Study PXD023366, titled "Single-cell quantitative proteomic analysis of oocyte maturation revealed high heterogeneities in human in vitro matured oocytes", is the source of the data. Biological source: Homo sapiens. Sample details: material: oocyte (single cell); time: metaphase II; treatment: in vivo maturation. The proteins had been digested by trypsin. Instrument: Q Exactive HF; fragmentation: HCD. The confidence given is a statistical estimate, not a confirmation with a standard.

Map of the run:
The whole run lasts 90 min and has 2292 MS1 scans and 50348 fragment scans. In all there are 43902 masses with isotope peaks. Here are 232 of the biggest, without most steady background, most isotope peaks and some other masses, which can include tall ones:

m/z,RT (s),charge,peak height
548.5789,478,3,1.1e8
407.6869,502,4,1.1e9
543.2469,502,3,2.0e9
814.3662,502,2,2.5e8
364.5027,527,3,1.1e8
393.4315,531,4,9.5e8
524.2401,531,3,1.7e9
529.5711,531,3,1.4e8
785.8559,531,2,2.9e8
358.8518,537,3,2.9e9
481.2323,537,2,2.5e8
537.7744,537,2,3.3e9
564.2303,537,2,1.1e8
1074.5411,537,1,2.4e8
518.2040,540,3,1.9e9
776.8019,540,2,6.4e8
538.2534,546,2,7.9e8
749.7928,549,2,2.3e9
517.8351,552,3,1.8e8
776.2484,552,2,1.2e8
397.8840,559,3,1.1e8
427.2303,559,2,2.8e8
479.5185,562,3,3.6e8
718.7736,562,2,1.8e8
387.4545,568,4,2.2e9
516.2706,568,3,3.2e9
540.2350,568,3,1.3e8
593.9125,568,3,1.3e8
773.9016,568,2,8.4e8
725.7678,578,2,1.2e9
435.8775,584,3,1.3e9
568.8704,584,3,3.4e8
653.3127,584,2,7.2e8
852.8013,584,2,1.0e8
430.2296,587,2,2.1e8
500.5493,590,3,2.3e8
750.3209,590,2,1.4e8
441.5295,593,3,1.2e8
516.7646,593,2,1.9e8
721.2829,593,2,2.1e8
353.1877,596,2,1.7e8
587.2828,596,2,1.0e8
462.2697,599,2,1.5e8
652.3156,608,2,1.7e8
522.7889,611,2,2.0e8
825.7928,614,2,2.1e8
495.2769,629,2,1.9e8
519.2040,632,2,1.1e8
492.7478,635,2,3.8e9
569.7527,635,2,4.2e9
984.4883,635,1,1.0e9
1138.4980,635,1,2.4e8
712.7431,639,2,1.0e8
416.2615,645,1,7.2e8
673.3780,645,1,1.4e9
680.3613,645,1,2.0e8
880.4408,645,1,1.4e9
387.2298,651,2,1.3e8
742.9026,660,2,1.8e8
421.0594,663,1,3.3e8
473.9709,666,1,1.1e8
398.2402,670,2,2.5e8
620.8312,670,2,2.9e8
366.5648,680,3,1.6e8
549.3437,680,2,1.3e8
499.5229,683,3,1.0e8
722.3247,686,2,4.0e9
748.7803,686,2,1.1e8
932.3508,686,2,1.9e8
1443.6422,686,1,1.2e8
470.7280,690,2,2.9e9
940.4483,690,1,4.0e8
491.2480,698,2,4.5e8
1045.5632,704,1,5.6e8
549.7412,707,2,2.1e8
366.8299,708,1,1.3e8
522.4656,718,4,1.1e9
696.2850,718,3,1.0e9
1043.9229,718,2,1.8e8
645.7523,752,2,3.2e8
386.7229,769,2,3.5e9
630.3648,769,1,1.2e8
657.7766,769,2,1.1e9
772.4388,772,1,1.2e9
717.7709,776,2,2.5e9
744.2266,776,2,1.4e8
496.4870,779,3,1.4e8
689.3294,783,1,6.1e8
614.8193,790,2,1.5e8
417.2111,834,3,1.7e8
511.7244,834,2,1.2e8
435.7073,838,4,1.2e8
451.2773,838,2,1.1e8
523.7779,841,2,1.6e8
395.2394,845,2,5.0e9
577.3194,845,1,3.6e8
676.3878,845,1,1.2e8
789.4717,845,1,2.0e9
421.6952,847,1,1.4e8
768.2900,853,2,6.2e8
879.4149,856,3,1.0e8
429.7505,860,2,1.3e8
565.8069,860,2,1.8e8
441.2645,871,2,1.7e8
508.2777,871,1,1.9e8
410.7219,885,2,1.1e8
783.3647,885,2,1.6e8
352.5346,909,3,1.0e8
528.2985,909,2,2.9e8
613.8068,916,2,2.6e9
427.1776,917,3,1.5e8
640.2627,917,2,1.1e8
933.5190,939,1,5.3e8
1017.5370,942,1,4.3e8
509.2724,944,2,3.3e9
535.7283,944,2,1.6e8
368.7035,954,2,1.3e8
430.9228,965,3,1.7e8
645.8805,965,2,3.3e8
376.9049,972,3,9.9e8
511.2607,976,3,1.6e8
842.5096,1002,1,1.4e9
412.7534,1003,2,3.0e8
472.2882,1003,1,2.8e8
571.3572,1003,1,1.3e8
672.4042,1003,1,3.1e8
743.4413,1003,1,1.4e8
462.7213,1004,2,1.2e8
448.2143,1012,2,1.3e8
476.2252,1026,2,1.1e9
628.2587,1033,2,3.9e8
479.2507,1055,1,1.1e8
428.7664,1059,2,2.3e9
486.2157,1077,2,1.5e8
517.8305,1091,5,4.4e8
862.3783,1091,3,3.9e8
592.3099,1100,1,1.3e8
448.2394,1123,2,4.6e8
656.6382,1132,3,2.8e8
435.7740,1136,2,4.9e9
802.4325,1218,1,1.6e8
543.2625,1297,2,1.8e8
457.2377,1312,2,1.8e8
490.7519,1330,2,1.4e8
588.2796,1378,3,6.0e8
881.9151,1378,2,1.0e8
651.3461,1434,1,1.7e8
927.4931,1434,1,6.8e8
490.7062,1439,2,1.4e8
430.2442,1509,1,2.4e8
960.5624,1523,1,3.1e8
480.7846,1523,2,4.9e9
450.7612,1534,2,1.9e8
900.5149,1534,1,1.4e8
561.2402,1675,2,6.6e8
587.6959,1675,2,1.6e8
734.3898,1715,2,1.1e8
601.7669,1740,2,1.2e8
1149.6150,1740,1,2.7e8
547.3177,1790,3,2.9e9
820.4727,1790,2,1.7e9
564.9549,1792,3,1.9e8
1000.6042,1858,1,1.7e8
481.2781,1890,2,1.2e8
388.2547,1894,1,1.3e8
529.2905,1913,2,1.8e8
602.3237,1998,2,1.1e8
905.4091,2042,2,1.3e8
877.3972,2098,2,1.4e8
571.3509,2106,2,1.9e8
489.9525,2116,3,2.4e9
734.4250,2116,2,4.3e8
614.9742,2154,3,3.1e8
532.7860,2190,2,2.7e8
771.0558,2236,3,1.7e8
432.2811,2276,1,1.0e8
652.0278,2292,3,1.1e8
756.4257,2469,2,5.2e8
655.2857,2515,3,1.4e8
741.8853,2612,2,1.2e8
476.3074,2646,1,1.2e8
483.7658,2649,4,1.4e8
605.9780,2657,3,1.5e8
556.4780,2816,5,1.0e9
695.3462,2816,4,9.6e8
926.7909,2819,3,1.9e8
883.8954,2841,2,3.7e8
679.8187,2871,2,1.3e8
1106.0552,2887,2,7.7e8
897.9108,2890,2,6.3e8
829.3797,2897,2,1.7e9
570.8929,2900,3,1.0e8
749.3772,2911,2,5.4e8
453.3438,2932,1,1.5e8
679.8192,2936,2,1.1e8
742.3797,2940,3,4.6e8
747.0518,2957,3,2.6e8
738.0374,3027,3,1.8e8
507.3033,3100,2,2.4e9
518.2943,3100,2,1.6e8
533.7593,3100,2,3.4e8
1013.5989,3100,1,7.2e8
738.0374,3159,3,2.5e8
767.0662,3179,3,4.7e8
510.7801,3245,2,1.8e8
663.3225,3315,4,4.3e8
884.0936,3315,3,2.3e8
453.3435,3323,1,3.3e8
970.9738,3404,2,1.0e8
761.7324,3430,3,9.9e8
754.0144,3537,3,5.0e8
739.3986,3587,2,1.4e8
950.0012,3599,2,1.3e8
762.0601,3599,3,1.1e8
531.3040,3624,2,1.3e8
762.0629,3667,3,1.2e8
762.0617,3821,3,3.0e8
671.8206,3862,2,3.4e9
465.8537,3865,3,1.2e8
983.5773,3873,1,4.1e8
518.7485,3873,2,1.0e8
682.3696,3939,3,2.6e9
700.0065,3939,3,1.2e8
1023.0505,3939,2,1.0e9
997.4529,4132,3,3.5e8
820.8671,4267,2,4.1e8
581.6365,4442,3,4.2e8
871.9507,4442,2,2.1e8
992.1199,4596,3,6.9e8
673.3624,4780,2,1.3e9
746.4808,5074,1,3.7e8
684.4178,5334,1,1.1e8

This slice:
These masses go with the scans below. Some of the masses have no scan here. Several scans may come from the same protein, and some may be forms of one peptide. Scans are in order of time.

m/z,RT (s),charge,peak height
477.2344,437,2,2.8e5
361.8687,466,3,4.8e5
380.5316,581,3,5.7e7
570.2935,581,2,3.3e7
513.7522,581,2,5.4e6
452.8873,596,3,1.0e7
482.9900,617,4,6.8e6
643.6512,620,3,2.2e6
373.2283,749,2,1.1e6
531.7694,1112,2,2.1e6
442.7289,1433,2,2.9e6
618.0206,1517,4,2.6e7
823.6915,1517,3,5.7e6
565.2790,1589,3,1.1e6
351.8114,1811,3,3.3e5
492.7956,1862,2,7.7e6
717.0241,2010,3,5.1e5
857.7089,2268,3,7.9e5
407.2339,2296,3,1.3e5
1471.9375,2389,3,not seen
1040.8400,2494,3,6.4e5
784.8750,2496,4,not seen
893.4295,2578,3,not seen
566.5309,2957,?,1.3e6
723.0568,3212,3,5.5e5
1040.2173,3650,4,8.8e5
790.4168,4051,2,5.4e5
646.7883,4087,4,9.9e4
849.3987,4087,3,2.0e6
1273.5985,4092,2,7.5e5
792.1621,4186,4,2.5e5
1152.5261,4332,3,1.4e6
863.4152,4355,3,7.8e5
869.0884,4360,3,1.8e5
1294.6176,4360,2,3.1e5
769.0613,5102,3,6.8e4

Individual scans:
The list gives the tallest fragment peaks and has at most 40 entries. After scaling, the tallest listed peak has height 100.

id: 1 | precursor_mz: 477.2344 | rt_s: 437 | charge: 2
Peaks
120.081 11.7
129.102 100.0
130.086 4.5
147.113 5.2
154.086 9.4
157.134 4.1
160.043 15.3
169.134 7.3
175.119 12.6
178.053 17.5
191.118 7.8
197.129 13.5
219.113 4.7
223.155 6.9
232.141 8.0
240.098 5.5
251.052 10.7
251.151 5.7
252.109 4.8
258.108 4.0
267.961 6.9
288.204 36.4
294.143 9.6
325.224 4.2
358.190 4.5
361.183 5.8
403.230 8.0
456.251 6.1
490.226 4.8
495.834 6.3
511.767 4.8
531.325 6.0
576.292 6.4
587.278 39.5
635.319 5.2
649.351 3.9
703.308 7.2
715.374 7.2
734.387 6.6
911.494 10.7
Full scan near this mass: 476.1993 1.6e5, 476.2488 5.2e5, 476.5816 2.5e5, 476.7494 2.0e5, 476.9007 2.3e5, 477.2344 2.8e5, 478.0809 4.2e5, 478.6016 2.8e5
Rank 1: no peptide assigned

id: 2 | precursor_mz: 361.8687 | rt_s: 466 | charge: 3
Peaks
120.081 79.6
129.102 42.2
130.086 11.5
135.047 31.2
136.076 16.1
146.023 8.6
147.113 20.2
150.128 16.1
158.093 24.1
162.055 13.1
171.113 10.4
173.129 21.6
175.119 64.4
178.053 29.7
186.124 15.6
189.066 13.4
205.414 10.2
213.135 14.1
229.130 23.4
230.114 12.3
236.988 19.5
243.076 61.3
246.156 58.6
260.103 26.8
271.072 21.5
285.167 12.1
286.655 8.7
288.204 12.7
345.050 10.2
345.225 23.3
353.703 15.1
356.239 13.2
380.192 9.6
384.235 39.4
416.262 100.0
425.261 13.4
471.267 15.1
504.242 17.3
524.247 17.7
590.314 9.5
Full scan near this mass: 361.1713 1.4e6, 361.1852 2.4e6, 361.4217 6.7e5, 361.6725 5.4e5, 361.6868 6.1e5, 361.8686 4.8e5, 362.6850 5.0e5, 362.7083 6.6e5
Rank 1: RQVPVEEAR - confident
From: Ras-related protein Ral-B (RALB, P11234)
Fragment annotation:
158.09	y1-NH3
175.12	y1
229.13	y2-NH3
246.16	y2
285.17	b2
356.24	a3
384.24	b3
504.24	y4

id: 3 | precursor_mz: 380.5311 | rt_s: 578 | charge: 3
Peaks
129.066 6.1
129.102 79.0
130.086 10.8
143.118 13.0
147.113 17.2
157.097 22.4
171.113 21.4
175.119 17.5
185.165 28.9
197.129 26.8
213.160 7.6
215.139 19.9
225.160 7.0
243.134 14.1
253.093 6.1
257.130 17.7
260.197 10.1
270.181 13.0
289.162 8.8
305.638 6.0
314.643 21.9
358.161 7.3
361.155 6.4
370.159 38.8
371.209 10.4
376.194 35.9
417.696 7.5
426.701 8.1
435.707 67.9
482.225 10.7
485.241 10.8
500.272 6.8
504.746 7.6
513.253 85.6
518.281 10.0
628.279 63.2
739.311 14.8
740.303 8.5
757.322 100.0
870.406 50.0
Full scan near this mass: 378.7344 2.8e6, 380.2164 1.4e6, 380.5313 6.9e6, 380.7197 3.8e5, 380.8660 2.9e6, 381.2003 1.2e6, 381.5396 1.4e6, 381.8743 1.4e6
Rank 1: LGVIEDHSNR - confident
From: Endoplasmin (HSP90B1, P14625) (or a close relative)
Fragment annotation:
129.10	int. GV-CO
143.12	a2
157.10	int. GV
171.11	b2
175.12	y1
185.17	int. VI-CO
213.16	int. VI
215.14	int. IE-CO
243.13	int. IE
253.09	int. DH
257.13	y4(2+)
270.18	b3
289.16	y2
305.64	y5-H2O(2+)
314.64	y5(2+)
358.16	int. IED
370.16	y6-H2O(2+)
376.19	y3
426.70	y7-H2O(2+)
435.71	y7(2+)
485.24	y8(2+)
504.75	y9-H2O(2+)
513.25	y4
628.28	y5
739.31	y6-H2O
757.32	y6
870.41	y7

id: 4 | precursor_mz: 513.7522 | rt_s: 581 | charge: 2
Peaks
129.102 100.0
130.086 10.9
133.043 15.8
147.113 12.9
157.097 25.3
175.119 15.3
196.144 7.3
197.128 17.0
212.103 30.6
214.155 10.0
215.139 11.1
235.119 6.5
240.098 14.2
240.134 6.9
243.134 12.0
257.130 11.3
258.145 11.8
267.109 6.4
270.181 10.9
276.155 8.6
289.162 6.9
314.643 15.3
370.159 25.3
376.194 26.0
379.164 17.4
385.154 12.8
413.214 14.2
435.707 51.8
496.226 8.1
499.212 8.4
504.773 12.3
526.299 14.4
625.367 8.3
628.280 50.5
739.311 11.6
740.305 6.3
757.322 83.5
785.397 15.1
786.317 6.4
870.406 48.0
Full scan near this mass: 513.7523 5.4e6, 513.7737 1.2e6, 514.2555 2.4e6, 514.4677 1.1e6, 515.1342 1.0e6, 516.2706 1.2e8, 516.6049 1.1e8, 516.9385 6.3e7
Compared with scan 3, the neutral mass is about 113.08 Da lighter. The peaks in common include that scan's y2, y3, y4(2+), y5, y5(2+), y6, y7 and y7(2+). Moved by the same mass: scan 3's b3 to 157.10 (b2 here).
Rank 1: GVIEDHSNR - confident
From: Endoplasmin (HSP90B1, P14625) (or a close relative)
Fragment annotation:
129.10	a2
157.10	b2
175.12	y1
215.14	int. IE-CO
243.13	int. IE
257.13	y4(2+)
270.18	b3
289.16	y2
314.64	y5(2+)
370.16	y6-H2O(2+)
376.19	y3
379.16	y6(2+)
435.71	y7(2+)
496.23	y4-NH3
628.28	y5
739.31	y6-H2O
757.32	y6
870.41	y7

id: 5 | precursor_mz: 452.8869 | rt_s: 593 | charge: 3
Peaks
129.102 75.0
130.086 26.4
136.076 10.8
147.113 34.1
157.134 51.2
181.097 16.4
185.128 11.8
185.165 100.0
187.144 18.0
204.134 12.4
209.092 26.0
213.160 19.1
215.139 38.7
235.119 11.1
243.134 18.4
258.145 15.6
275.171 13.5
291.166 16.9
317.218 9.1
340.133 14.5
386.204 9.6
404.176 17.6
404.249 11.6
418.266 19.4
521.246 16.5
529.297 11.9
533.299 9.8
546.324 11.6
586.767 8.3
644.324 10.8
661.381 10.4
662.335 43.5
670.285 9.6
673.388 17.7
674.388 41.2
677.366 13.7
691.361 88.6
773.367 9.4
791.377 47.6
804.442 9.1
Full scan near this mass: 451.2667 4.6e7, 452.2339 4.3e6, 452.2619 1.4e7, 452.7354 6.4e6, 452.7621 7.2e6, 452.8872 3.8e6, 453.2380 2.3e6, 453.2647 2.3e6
Rank 1: AIMGSGKEDYTGK - probable
From: Spermine synthase (SMS, P52788)
Fragment annotation:
129.10	y1-H2O
130.09	y1-NH3
136.08	Imm-Y
147.11	y1
157.13	a2
185.13	b2
204.13	y2
521.25	y10(2+)
586.77	y11(2+)

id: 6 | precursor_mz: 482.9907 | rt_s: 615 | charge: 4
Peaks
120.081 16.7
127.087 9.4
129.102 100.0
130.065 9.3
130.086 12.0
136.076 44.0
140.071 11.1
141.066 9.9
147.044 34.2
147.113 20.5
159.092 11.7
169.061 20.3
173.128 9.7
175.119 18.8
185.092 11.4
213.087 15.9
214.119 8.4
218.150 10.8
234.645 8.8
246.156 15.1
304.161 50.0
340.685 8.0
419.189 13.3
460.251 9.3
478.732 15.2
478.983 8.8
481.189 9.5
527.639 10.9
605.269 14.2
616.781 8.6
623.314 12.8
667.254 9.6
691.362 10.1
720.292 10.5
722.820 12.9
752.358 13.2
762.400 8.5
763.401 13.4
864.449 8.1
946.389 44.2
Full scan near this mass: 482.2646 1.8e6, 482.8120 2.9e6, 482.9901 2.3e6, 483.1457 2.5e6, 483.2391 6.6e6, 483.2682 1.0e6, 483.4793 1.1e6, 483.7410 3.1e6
Rank 1: KIKDPDASKPEDWDER - confident
From: Calreticulin (CALR, P27797)
Fragment annotation:
159.09	Imm-W
175.12	y1
234.65	b4-NH3(2+)
304.16	y2
340.69	b6-NH3(2+)
419.19	y3
478.73	precursor-NH3(4+)
478.98	precursor-NH3(4+)+i
605.27	y4
616.78	y10(2+)
720.29	y5
722.82	y12(2+)
946.39	y7

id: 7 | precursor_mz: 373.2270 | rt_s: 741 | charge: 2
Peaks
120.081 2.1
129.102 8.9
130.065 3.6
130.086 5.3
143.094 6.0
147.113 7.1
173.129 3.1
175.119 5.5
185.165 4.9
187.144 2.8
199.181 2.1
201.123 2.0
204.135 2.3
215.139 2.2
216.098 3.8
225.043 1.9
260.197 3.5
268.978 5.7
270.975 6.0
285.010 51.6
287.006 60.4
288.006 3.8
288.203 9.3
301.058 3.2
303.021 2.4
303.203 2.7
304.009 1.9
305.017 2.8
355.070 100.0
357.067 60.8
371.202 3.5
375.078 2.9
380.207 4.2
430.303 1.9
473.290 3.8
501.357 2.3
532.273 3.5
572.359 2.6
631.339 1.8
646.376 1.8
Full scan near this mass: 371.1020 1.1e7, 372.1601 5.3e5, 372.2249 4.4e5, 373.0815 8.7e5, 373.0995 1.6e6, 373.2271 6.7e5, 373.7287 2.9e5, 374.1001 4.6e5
Rank 1: VTLEVGK - probable
From: Endothelial differentiation-related factor 1 (EDF1, O60869)
Fragment annotation:
129.10	y1-H2O
130.09	y1-NH3
147.11	y1
173.13	a2
201.12	b2
204.14	y2
303.20	y3
646.38	y6

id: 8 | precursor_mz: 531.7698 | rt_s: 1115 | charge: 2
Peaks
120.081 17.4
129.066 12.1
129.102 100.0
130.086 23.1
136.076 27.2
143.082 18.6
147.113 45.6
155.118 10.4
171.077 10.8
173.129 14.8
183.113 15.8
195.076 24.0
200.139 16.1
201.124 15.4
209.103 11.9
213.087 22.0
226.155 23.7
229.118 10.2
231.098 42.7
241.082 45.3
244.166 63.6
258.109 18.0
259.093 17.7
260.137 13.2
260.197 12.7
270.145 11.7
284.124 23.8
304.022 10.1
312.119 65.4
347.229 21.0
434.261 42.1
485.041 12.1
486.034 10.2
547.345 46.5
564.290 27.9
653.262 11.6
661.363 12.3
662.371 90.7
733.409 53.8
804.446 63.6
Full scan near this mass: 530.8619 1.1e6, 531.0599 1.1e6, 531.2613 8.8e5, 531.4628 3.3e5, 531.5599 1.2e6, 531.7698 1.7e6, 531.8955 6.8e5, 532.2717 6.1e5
Rank 1: EEAADLSSLK - confident
From: Peroxiredoxin-like 2A (PRXL2A, Q9BRX8)
Fragment annotation:
129.10	y1-H2O
130.09	y1-NH3
143.08	int. AA
147.11	y1
173.13	int. LS-CO
183.11	int. LS-H2O
201.12	int. LS
229.12	int. DL
231.10	a2
241.08	b2-H2O
258.11	int. AAD
259.09	b2
260.20	y2
312.12	b3-H2O
347.23	y3
434.26	y4
547.35	y5
662.37	y6
733.41	y7
804.45	y8

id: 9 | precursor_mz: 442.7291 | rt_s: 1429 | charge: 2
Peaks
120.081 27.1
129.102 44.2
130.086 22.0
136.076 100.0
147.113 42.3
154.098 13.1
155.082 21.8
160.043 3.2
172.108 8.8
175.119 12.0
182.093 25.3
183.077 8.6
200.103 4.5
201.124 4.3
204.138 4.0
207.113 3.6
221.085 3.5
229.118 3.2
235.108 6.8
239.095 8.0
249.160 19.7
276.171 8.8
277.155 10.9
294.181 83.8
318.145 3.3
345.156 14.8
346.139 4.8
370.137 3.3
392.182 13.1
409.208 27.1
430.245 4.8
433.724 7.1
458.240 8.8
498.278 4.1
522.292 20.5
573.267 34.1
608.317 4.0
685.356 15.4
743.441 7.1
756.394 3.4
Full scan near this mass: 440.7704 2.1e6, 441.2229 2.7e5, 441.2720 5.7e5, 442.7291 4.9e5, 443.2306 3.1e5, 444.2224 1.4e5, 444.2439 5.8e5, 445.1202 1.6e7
Rank 1: QAYLDFK - confident
From: DnaJ homolog subfamily C member 9 (DNAJC9, Q8WXX5)
Fragment annotation:
120.08	Imm-F
129.10	y1-H2O
130.09	y1-NH3
136.08	Imm-Y
147.11	y1
172.11	a2
182.09	b2-H2O
183.08	b2-NH3
200.10	b2
201.12	int. LD-CO
207.11	int. AY-CO
229.12	int. LD
235.11	int. AY
276.17	y2-H2O
277.16	y2-NH3
294.18	y2
345.16	b3-H2O
346.14	b3-NH3
392.18	y3-NH3
409.21	y3
433.72	precursor-H2O(2+)
458.24	b4-H2O
522.29	y4
573.27	b5-H2O
685.36	y5
756.39	y6

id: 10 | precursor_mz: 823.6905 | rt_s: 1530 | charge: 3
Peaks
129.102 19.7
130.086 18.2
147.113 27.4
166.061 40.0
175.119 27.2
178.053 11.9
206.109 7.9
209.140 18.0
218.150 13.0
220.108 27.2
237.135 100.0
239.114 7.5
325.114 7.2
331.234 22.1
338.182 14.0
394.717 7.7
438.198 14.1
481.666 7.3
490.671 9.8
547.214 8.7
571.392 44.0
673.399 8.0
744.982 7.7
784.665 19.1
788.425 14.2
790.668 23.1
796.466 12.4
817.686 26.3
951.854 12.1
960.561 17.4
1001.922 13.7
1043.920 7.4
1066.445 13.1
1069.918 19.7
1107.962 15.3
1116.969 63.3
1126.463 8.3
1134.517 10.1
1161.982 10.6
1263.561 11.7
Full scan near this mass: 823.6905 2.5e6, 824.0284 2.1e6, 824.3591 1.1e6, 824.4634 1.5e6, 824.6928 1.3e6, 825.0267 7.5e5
Rank 1: YVHPLTEEAIEEMERDGLER with an iron(III) ion in place of three protons (+52.911 Da) (unlocalised) - possible
From: Ferrochelatase, mitochondrial (FECH, P22830), if the peptide is right
Fragment annotation:
175.12	y1
547.21	b9(2+)
817.69	precursor-H2O(3+)
1134.52	y9
1263.56	y10

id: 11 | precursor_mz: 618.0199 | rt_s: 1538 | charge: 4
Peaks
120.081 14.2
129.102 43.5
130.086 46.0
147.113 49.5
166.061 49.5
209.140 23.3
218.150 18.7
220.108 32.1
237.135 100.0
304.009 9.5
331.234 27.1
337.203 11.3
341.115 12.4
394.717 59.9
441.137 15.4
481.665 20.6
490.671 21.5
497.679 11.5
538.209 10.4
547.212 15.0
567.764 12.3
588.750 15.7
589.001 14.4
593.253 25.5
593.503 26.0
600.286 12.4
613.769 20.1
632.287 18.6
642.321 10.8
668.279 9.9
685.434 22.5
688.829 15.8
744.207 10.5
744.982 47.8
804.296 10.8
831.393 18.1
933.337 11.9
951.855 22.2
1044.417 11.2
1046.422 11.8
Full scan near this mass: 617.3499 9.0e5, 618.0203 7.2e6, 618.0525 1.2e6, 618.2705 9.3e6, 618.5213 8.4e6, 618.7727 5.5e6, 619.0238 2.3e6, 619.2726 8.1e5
Rank 1: YVHPLTEEAIEEMERDGLER, carrying an iron(III) ion in place of three protons (+52.911 Da) at an undetermined site - possible
From: Ferrochelatase, mitochondrial (FECH, P22830), if the peptide is right
Fragment annotation:
538.21	b9-H2O(2+)
547.21	b9(2+)
567.76	y9(2+)
613.77	precursor-NH3(4+)
632.29	y10(2+)
668.28	b11(2+)
688.83	y11(2+)

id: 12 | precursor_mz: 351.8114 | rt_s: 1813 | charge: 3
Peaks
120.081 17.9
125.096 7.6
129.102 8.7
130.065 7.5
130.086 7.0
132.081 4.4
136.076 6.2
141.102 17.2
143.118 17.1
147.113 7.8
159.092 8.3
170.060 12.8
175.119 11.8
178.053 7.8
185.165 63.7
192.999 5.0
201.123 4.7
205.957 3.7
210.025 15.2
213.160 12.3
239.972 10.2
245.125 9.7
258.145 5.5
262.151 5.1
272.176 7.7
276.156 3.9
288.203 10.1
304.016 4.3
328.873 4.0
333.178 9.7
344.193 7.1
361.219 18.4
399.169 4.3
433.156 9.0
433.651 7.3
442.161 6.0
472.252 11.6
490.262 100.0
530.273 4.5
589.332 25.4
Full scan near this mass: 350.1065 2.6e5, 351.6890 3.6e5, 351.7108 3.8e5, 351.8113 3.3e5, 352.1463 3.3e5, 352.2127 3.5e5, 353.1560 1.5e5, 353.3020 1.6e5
Rank 1: GLFDEYGSK plus a calcium ion in place of two protons (+37.947 Da), site not determined - unlikely
From: Endoplasmin (HSP90B1, P14625) (or a close relative), if the peptide is right
Fragment annotation:
120.08	Imm-F
129.10	y1-H2O
130.09	y1-NH3
136.08	Imm-Y
143.12	a2
147.11	y1
433.16	y7-H2O(2+)
433.65	y7-NH3(2+)
442.16	y7(2+)

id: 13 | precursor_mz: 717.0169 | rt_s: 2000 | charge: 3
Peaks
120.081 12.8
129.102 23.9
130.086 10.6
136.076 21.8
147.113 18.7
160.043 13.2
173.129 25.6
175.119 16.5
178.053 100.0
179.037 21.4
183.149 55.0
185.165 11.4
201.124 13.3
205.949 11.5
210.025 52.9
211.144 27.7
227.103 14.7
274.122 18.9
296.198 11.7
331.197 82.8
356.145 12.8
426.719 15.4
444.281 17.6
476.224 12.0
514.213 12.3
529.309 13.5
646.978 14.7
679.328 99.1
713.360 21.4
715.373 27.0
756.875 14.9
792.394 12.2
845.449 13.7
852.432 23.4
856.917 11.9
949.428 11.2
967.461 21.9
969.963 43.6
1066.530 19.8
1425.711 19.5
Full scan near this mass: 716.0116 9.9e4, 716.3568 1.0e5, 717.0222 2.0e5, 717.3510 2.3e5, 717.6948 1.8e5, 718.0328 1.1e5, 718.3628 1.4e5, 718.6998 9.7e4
Rank 1: LPPEEASPYVVDHGESGPLR - probable
From: Protein transport protein Sec24C (SEC24C, P53992)
Fragment annotation:
136.08	Imm-Y
175.12	y1
183.15	a2
211.14	b2
356.15	int. PEE
426.72	y8(2+)
514.21	int. PEEAS
529.31	y5
646.98	y18(3+)
679.33	y19(3+)
713.36	y13(2+)
715.37	y7
756.88	y14(2+)
792.39	y15(2+)
852.43	y8
856.92	y16(2+)
967.46	y9
969.96	y18(2+)
1066.53	y10
1425.71	y13

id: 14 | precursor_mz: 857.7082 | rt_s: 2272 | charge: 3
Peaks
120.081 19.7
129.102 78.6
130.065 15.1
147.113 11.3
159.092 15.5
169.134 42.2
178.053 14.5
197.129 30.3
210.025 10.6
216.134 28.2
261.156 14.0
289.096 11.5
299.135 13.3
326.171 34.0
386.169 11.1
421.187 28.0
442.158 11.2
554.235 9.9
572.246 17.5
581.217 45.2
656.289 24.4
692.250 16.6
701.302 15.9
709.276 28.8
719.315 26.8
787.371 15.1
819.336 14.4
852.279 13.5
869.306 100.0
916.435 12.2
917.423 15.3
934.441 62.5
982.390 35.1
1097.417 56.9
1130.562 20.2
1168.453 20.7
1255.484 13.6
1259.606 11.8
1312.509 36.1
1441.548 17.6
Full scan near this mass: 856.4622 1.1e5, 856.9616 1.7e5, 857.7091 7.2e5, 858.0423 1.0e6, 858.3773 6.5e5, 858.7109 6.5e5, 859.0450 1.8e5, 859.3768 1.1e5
Rank 1: SKPSNSWFPVEGSADIC(+57.02)QC(+57.02)C(+57.02)NK - confident
From: Zona pellucida sperm-binding protein 3 (ZP3, P21754)
Fragment annotation:
120.08	Imm-F
129.10	y1-H2O
147.11	y1
159.09	Imm-W
169.13	int. PV-CO
197.13	int. PV
216.13	b2
261.16	y2
289.10	int. C(+57.02)Q
299.14	int. PSN
326.17	int. PVE
386.17	int. PSNS
421.19	y3
572.25	int. PSNSW
581.22	y4
692.25	y5-NH3
709.28	y5
719.32	int. PSNSWF
787.37	b7
819.34	y14(2+)
852.28	y6-NH3
869.31	y6
916.44	b8-H2O
917.42	b8-NH3
934.44	b8
982.39	y7
1097.42	y8
1130.56	b10
1168.45	y9
1255.48	y10
1259.61	b11
1312.51	y11
1441.55	y12

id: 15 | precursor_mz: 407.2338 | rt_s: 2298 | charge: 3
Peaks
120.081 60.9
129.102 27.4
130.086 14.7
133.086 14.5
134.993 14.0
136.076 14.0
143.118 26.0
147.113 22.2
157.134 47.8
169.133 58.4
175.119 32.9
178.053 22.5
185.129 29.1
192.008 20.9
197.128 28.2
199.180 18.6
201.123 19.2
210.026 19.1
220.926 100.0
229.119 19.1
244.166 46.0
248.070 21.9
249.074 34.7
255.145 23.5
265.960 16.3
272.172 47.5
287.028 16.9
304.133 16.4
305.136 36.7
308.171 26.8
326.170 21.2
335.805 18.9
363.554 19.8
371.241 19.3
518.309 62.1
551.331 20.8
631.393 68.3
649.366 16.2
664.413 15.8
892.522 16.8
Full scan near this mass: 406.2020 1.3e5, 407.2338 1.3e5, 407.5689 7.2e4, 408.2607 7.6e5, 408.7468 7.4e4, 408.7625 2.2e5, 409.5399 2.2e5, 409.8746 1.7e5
Rank 1: MPVEVLGHLPK - probable
From: KH domain-containing protein 3 (KHDC3L, Q587J8)
Fragment annotation:
129.10	y1-H2O
130.09	y1-NH3
147.11	y1
244.17	y2
363.55	y10(3+)
551.33	y5
664.41	y6
892.52	y8

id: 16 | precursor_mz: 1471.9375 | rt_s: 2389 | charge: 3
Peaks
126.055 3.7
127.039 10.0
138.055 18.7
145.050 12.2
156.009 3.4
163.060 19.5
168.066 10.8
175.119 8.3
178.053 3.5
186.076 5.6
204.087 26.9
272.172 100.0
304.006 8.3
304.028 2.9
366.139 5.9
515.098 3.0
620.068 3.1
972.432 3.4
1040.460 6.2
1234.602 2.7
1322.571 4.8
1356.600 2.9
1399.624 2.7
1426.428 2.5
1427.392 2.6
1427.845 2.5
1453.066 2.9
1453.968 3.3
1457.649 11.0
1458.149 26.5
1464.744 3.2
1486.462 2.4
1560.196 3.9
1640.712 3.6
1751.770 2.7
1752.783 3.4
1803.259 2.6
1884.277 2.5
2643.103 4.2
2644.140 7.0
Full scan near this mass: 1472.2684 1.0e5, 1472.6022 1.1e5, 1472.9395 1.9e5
Rank 1: unknown

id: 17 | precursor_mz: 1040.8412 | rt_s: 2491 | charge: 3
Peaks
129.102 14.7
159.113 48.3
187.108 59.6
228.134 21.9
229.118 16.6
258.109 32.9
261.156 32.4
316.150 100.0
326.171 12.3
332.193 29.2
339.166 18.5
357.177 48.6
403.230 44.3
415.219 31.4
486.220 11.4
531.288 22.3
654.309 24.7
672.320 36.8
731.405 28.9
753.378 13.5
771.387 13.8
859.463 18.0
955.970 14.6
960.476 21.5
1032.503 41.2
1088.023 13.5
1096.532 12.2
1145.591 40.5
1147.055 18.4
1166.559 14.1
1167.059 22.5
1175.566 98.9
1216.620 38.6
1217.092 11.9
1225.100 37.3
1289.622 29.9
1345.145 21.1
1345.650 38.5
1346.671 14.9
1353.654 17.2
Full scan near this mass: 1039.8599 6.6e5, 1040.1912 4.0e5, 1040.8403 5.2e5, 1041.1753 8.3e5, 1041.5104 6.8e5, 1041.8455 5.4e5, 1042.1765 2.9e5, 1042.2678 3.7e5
Rank 1: SVEVQEVGTQGSPVEVQEAGTQQSLQAANK, carrying a sodium ion in place of a proton (+21.982 Da) at an undetermined site - probable
From: KH domain-containing protein 3 (KHDC3L, Q587J8)
Fragment annotation:
129.10	y1-H2O
159.11	a2
187.11	b2
228.13	int. VQ
229.12	int. VE
258.11	int. QE
261.16	y2
316.15	b3
332.19	y3
339.17	int. EVQ-H2O
357.18	int. EVQ
403.23	y4
415.22	b4
486.22	int. EVQE
531.29	y5
654.31	b6-H2O
672.32	b6
731.41	y7
753.38	b7-H2O
771.39	b7
859.46	y8
960.48	y18(2+)
1032.50	y20(2+)
1088.02	y21-NH3(2+)
1096.53	y21(2+)
1145.59	y11
1147.06	y22(2+)
1166.56	y23-H2O(2+)
1167.06	y23-NH3(2+)
1175.57	y23(2+)
1216.62	y12
1225.10	y24(2+)
1289.62	y25(2+)
1345.15	y26-NH3(2+)
1345.65	y26-NH3(2+)+i
1353.65	y26(2+)

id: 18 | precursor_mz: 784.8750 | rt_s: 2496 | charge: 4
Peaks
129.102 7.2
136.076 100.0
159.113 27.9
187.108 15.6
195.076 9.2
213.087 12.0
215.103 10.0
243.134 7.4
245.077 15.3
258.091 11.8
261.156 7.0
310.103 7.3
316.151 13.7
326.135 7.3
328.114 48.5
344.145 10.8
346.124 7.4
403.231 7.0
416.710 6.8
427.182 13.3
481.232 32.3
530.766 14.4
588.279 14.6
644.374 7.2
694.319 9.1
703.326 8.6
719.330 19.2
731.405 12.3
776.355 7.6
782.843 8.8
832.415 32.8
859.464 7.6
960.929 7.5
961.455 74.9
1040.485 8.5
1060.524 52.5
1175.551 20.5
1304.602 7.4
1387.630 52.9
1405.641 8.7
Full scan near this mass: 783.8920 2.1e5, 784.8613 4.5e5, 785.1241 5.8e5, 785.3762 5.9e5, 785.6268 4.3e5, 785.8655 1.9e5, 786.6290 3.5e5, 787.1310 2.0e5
Rank 1: SVEVQEVGTQGSPVEVQEAGTQQSLQAANK, carrying a calcium ion in place of two protons (+37.947 Da) at an undetermined site - possible
From: KH domain-containing protein 3 (KHDC3L, Q587J8), if the peptide is right
Fragment annotation:
129.10	y1-H2O
159.11	a2
187.11	b2
261.16	y2
316.15	b3
403.23	y4
644.37	y6
731.41	y7
859.46	y8
1040.49	y20(2+)

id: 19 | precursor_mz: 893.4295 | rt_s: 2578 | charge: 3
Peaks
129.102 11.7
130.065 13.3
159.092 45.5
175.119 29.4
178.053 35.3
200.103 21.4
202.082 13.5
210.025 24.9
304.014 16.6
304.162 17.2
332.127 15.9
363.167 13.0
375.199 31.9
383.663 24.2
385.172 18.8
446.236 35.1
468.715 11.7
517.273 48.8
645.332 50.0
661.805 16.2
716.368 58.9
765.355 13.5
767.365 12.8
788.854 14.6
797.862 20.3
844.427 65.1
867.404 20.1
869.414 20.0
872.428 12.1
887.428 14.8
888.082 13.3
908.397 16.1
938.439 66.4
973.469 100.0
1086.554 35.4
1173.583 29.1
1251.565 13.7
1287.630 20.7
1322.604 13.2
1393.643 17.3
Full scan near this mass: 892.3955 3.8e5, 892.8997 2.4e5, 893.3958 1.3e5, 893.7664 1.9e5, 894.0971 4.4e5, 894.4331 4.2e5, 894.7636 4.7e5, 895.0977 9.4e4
Rank 1: M(+15.99)AE(-18.01)IGEHVAPSEAANSLEQAQAAAER - possible; or M(+15.99)AEIGE(-18.01)HVAPSEAANSLEQAQAAAER - possible
From: Multifunctional protein CAD (CAD, P27708)
Fragment annotation for the first candidate:
175.12	y1
200.10	int. QA
202.08	int. NS
304.16	y2
375.20	y3
383.66	b7(2+)
385.17	int. APSE
446.24	y4
468.72	b9(2+)
517.27	y5
645.33	y6
716.37	y7
844.43	y8
872.43	b9-CH4SO
973.47	y9
1086.55	y10
1173.58	y11
1287.63	y12

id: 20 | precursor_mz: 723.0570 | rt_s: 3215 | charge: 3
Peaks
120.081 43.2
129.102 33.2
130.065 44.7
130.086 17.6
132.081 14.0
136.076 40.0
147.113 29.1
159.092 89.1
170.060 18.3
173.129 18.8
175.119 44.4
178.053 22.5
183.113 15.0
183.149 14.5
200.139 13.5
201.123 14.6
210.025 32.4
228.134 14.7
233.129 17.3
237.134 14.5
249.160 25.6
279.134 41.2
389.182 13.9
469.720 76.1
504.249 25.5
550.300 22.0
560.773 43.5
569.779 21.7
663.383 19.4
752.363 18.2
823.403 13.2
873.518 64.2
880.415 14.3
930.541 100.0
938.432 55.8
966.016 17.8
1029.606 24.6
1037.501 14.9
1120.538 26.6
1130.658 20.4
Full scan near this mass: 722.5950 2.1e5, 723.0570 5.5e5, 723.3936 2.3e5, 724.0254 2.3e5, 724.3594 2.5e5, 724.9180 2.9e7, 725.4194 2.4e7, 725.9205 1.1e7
Rank 1: RHVTEEADVTVGPLIFLDR - confident
From: Zona pellucida sperm-binding protein 3 (ZP3, P21754)
Fragment annotation:
120.08	Imm-F
173.13	int. VT-CO
175.12	y1
183.11	int. VT-H2O
201.12	int. VT
237.13	int. HV
469.72	b8(2+)
550.30	y4
560.77	b10-H2O(2+)
569.78	b10(2+)
663.38	y5
752.36	b6
823.40	b7
873.52	y7
930.54	y8
938.43	b8
1029.61	y9
1037.50	b9
1120.54	b10-H2O
1130.66	y10

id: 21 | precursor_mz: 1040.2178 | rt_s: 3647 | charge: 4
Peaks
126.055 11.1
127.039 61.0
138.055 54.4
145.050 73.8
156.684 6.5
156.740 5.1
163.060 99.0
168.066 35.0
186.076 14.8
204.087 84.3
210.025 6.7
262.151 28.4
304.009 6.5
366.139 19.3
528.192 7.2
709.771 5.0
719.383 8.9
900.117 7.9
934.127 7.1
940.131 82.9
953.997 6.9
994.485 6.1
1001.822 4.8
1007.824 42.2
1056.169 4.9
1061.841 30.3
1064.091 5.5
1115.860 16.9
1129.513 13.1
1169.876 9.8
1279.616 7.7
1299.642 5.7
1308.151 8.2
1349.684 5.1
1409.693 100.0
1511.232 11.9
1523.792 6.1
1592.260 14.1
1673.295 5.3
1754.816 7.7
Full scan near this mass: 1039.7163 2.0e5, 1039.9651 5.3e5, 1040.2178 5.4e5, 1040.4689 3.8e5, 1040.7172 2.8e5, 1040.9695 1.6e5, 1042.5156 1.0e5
Rank 1: unknown

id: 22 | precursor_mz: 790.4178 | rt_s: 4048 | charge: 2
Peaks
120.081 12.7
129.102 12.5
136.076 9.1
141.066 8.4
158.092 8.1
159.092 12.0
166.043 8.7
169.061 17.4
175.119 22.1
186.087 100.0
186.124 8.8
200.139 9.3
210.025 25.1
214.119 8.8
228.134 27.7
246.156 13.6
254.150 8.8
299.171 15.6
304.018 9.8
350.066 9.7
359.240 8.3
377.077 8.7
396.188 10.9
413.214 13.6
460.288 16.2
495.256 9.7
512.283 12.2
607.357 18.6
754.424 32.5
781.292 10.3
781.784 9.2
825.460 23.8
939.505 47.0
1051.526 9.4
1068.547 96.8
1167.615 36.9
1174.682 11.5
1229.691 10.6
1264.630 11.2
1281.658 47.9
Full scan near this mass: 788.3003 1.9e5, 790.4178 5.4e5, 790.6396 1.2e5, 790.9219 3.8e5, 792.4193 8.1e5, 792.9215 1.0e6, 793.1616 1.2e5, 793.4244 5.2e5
Rank 1: ANINVENAFFTLAR - confident
From: Ras-related protein Rab-8A (RAB8A, P61006)
Fragment annotation:
120.08	Imm-F
158.09	a2
169.06	b2-NH3
175.12	y1
186.09	b2
186.12	int. NV-CO
200.14	int. NI-CO
214.12	int. NV
228.13	int. NI
246.16	y2
299.17	b3
359.24	y3
396.19	b4-NH3
413.21	b4
460.29	y4
495.26	b5-NH3
512.28	b5
607.36	y5
754.42	y6
825.46	y7
939.51	y8
1051.53	y9-NH3
1068.55	y9
1167.62	y10
1264.63	y11-NH3
1281.66	y11

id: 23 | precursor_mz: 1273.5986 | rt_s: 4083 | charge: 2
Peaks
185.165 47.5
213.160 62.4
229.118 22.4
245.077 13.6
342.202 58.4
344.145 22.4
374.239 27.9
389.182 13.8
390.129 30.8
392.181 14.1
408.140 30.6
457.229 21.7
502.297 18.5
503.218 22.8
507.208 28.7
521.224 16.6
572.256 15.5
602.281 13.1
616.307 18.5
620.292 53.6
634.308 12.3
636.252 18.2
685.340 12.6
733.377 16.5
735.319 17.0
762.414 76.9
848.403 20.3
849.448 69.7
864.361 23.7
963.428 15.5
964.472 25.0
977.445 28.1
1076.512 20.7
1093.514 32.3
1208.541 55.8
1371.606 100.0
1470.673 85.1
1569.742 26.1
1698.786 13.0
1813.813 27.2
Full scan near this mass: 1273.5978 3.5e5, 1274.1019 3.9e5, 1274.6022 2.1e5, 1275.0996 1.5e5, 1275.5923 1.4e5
Rank 1: LVEYDIDEVVYDEDSPYQNIK - confident
From: Spermine synthase (SMS, P52788)
Fragment annotation:
185.17	a2
213.16	b2
229.12	int. VE
245.08	int. DE
342.20	b3
344.15	int. DID
374.24	y3
389.18	int. PYQ
390.13	int. EYD-H2O
392.18	int. VEY
408.14	int. EYD
457.23	int. IDEV
502.30	y4
507.21	int. VEYD
521.22	int. EYDI
602.28	b5-H2O
616.31	int. PYQNI
620.29	b5
733.38	b6
762.41	y6
848.40	b7
849.45	y7
964.47	y8
977.45	b8
1076.51	b9
1093.51	y9
1208.54	y10
1371.61	y11
1470.67	y12
1569.74	y13
1698.79	y14
1813.81	y15

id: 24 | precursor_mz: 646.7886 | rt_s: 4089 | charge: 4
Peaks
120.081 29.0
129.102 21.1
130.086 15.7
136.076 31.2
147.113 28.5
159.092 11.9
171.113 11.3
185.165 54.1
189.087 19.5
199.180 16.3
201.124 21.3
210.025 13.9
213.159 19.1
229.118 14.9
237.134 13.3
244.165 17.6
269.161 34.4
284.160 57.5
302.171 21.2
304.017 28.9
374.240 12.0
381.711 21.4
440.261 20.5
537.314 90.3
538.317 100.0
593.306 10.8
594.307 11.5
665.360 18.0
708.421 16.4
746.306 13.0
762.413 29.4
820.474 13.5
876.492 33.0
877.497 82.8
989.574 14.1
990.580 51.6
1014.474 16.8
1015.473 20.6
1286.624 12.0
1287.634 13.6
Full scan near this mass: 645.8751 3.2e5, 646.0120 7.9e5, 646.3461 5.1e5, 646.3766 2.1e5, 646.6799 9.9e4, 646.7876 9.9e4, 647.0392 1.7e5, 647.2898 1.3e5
Rank 1: LVEYDIDEVVYDEDSPYQNIK + a calcium ion in place of two protons (+37.947 Da) (site open) - possible
From: Spermine synthase (SMS, P52788), if the peptide is right
Fragment annotation:
129.10	y1-H2O
130.09	y1-NH3
136.08	Imm-Y
147.11	y1
185.17	a2
213.16	b2
374.24	y3
381.71	y6(2+)
665.36	y5
746.31	y12-NH3(2+)
762.41	y6

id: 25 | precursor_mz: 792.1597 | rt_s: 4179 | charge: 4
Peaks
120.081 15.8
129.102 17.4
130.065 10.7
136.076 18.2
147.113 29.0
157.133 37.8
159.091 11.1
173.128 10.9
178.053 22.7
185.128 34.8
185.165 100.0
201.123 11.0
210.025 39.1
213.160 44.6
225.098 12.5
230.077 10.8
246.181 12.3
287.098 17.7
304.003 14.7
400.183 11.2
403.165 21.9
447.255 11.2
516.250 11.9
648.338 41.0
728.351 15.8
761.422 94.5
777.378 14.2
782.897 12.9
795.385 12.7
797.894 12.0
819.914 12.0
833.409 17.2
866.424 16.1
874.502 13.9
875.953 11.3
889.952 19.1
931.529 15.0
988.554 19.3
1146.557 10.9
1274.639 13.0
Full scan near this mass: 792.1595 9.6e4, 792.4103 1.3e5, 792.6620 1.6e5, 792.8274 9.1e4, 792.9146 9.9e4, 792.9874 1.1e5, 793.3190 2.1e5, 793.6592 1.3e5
Rank 1: AIMGSGKEDYTGKDVLILGGGDGGILC(+57.02)EIVK - probable
From: Spermine synthase (SMS, P52788)
Fragment annotation:
129.10	y1-H2O
136.08	Imm-Y
147.11	y1
157.13	a2
185.13	b2
185.17	int. VL-CO
213.16	int. VL
230.08	int. GGD
246.18	y2
287.10	int. GGGD
403.17	int. LC(+57.02)E
516.25	int. ILC(+57.02)E
648.34	y5
761.42	y6
833.41	b16(2+)
874.50	y7
889.95	b17(2+)
931.53	y8
988.55	y9
1146.56	b24(2+)
1274.64	y13

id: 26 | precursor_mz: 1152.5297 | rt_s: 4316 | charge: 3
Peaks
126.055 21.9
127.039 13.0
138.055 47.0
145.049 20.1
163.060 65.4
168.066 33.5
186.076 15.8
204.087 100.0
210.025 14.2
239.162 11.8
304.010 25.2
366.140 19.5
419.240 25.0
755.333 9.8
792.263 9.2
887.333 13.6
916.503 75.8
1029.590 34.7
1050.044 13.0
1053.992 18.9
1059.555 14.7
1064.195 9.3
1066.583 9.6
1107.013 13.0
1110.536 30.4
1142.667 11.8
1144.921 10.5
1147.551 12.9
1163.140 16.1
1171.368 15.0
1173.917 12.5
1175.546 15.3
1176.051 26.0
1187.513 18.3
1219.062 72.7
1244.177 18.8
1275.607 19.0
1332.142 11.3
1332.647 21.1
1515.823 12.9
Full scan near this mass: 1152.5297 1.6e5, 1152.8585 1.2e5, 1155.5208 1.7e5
Rank 1: unassigned

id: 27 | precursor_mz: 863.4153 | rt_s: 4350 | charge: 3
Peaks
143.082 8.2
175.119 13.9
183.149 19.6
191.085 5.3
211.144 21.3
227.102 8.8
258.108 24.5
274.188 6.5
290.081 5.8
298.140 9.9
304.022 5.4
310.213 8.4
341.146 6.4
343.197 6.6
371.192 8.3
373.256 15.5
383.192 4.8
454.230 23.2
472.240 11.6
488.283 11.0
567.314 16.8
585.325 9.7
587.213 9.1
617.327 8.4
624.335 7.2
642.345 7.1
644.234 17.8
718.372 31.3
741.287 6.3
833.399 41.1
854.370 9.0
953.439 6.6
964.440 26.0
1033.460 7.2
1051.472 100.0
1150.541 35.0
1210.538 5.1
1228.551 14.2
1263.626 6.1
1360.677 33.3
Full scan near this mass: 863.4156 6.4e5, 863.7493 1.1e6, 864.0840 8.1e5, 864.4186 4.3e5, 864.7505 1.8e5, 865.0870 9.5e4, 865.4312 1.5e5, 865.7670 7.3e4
Rank 1: AADLTLGPEAC(+57.02)EPLVSMDTEDVVR - confident
From: Zona pellucida sperm-binding protein 3 (ZP3, P21754)
Fragment annotation:
143.08	b2
175.12	y1
183.15	int. PL-CO
211.14	int. PL
227.10	int. PE
258.11	b3
274.19	y2
290.08	int. C(+57.02)E
298.14	int. PEA
310.21	int. PLV
343.20	a4
371.19	b4
373.26	y3
454.23	b5-H2O
472.24	b5
488.28	y4
567.31	b6-H2O
585.33	b6
587.21	int. PEAC(+57.02)E
617.33	y5
624.34	b7-H2O
642.35	b7
718.37	y6
833.40	y7
964.44	y8
1033.46	y9-H2O
1051.47	y9
1150.54	y10
1210.54	b12-H2O
1228.55	b12
1263.63	y11
1360.68	y12

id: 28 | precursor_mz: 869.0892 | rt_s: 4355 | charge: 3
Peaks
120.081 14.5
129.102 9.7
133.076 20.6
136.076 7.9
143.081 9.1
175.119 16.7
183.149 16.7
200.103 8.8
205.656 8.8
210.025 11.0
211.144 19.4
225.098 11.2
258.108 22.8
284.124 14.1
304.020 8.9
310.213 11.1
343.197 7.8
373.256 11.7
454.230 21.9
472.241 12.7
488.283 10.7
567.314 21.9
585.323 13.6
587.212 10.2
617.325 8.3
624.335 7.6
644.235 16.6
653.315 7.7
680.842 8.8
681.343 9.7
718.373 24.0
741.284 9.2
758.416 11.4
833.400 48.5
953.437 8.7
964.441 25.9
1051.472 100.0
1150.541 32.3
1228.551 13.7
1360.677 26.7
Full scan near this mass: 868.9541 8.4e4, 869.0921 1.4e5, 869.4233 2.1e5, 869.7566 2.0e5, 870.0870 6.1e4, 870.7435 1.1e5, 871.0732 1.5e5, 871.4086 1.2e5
Rank 1: AADLTLGP(+15.99)EAC(+57.02)EPLVSMDTEDVVR picked at isotope +1 - probable
From: Zona pellucida sperm-binding protein 3 (ZP3, P21754)
Fragment annotation:
143.08	b2
175.12	y1
183.15	int. PL-CO
211.14	int. PL
258.11	b3
310.21	int. PLV
373.26	y3
454.23	b5-H2O
472.24	b5
488.28	y4
567.31	b6-H2O
585.32	b6
617.33	y5
624.34	b7-H2O
680.84	y12(2+)
681.34	y12(2+)+i
718.37	y6
833.40	y7
964.44	y8
1051.47	y9
1150.54	y10
1360.68	y12

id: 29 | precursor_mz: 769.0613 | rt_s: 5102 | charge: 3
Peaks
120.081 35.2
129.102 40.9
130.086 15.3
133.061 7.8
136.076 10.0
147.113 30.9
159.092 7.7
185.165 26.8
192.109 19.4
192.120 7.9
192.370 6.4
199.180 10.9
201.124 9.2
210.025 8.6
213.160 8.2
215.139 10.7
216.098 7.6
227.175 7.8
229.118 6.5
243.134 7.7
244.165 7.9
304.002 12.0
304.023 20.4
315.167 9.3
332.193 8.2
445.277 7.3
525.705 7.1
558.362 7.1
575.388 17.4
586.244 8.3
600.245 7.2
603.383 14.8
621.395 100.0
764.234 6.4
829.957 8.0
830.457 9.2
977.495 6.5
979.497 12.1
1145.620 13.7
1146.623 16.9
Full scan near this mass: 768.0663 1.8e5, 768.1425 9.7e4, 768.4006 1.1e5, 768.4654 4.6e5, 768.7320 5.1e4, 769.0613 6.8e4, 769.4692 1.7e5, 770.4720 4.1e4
Rank 1: none found

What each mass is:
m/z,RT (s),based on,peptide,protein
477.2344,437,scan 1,no label,-
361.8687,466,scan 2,RQVPVEEAR,RALB
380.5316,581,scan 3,LGVIEDHSNR,HSP90B1 (or a close relative)
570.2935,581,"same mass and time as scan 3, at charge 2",LGVIEDHSNR,HSP90B1 (or a close relative)
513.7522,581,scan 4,GVIEDHSNR,HSP90B1 (or a close relative)
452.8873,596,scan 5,AIMGSGKEDYTGK,SMS
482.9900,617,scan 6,KIKDPDASKPEDWDER,CALR
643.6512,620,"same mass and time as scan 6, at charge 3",KIKDPDASKPEDWDER,CALR
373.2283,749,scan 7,VTLEVGK,EDF1
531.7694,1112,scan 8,EEAADLSSLK,PRXL2A
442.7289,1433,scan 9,QAYLDFK,DNAJC9
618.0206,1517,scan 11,"YVHPLTEEAIEEMERDGLER and an iron(III) ion in place of three protons (+52.911 Da), position not fixed by the fragments (only a guess)","FECH, if the peptide is right"
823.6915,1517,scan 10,YVHPLTEEAIEEMERDGLER with an iron(III) ion in place of three protons (+52.911 Da) (unlocalised) (only a guess),"FECH, if the peptide is right"
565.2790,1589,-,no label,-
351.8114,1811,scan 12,GLFDEYGSK + a calcium ion in place of two protons (+37.947 Da) (site open) (only a guess),"HSP90B1 (or a close relative), if the peptide is right"
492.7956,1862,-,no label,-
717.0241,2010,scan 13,LPPEEASPYVVDHGESGPLR,SEC24C
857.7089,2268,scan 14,SKPSNSWFPVEGSADIC(+57.02)QC(+57.02)C(+57.02)NK,ZP3
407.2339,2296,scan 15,MPVEVLGHLPK,KHDC3L
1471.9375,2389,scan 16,no label,-
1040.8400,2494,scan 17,"SVEVQEVGTQGSPVEVQEAGTQQSLQAANK and a sodium ion in place of a proton (+21.982 Da), position not fixed by the fragments",KHDC3L
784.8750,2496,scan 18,SVEVQEVGTQGSPVEVQEAGTQQSLQAANK + a calcium ion in place of two protons (+37.947 Da) (site open) (only a guess),"KHDC3L, if the peptide is right"
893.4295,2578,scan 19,M(+15.99)AE(-18.01)IGEHVAPSEAANSLEQAQAAAER (site uncertain),CAD
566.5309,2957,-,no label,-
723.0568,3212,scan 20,RHVTEEADVTVGPLIFLDR,ZP3
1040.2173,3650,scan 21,no label,-
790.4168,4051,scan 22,ANINVENAFFTLAR,RAB8A
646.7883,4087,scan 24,"LVEYDIDEVVYDEDSPYQNIK and a calcium ion in place of two protons (+37.947 Da), position not fixed by the fragments (only a guess)","SMS, if the peptide is right"
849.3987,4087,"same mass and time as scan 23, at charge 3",LVEYDIDEVVYDEDSPYQNIK,SMS
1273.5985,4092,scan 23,LVEYDIDEVVYDEDSPYQNIK,SMS
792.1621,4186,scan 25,AIMGSGKEDYTGKDVLILGGGDGGILC(+57.02)EIVK,SMS
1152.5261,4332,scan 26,no label,-
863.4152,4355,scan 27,AADLTLGPEAC(+57.02)EPLVSMDTEDVVR,ZP3
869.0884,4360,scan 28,AADLTLGP(+15.99)EAC(+57.02)EPLVSMDTEDVVR picked at isotope +1,ZP3
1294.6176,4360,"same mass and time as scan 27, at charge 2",AADLTLGPEAC(+57.02)EPLVSMDTEDVVR,ZP3
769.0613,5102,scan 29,no label,-

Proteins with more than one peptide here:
- Scans 3 and 4: 2 peptides of Endoplasmin (HSP90B1, P14625). These scans cover residues 494-503 of its 803 residues. Each could also come from a close relative. Scan 12 may belong here too.
- Scans 5, 23 and 25: 3 peptides of Spermine synthase (SMS, P52788). These scans cover residues 131-151 and 180-210 of its 366 residues. Scan 24 may belong here too.
- Scans 14, 20, 27 and 28: 3 peptides of Zona pellucida sperm-binding protein 3 (ZP3, P21754). These scans cover residues 68-91, 303-324 and 352-370 of its 424 residues.
- Scans 15 and 17: 2 peptides of KH domain-containing protein 3 (KHDC3L, Q587J8). These scans cover residues 19-29 and 159-188 of its 217 residues. Scan 18 may belong here too.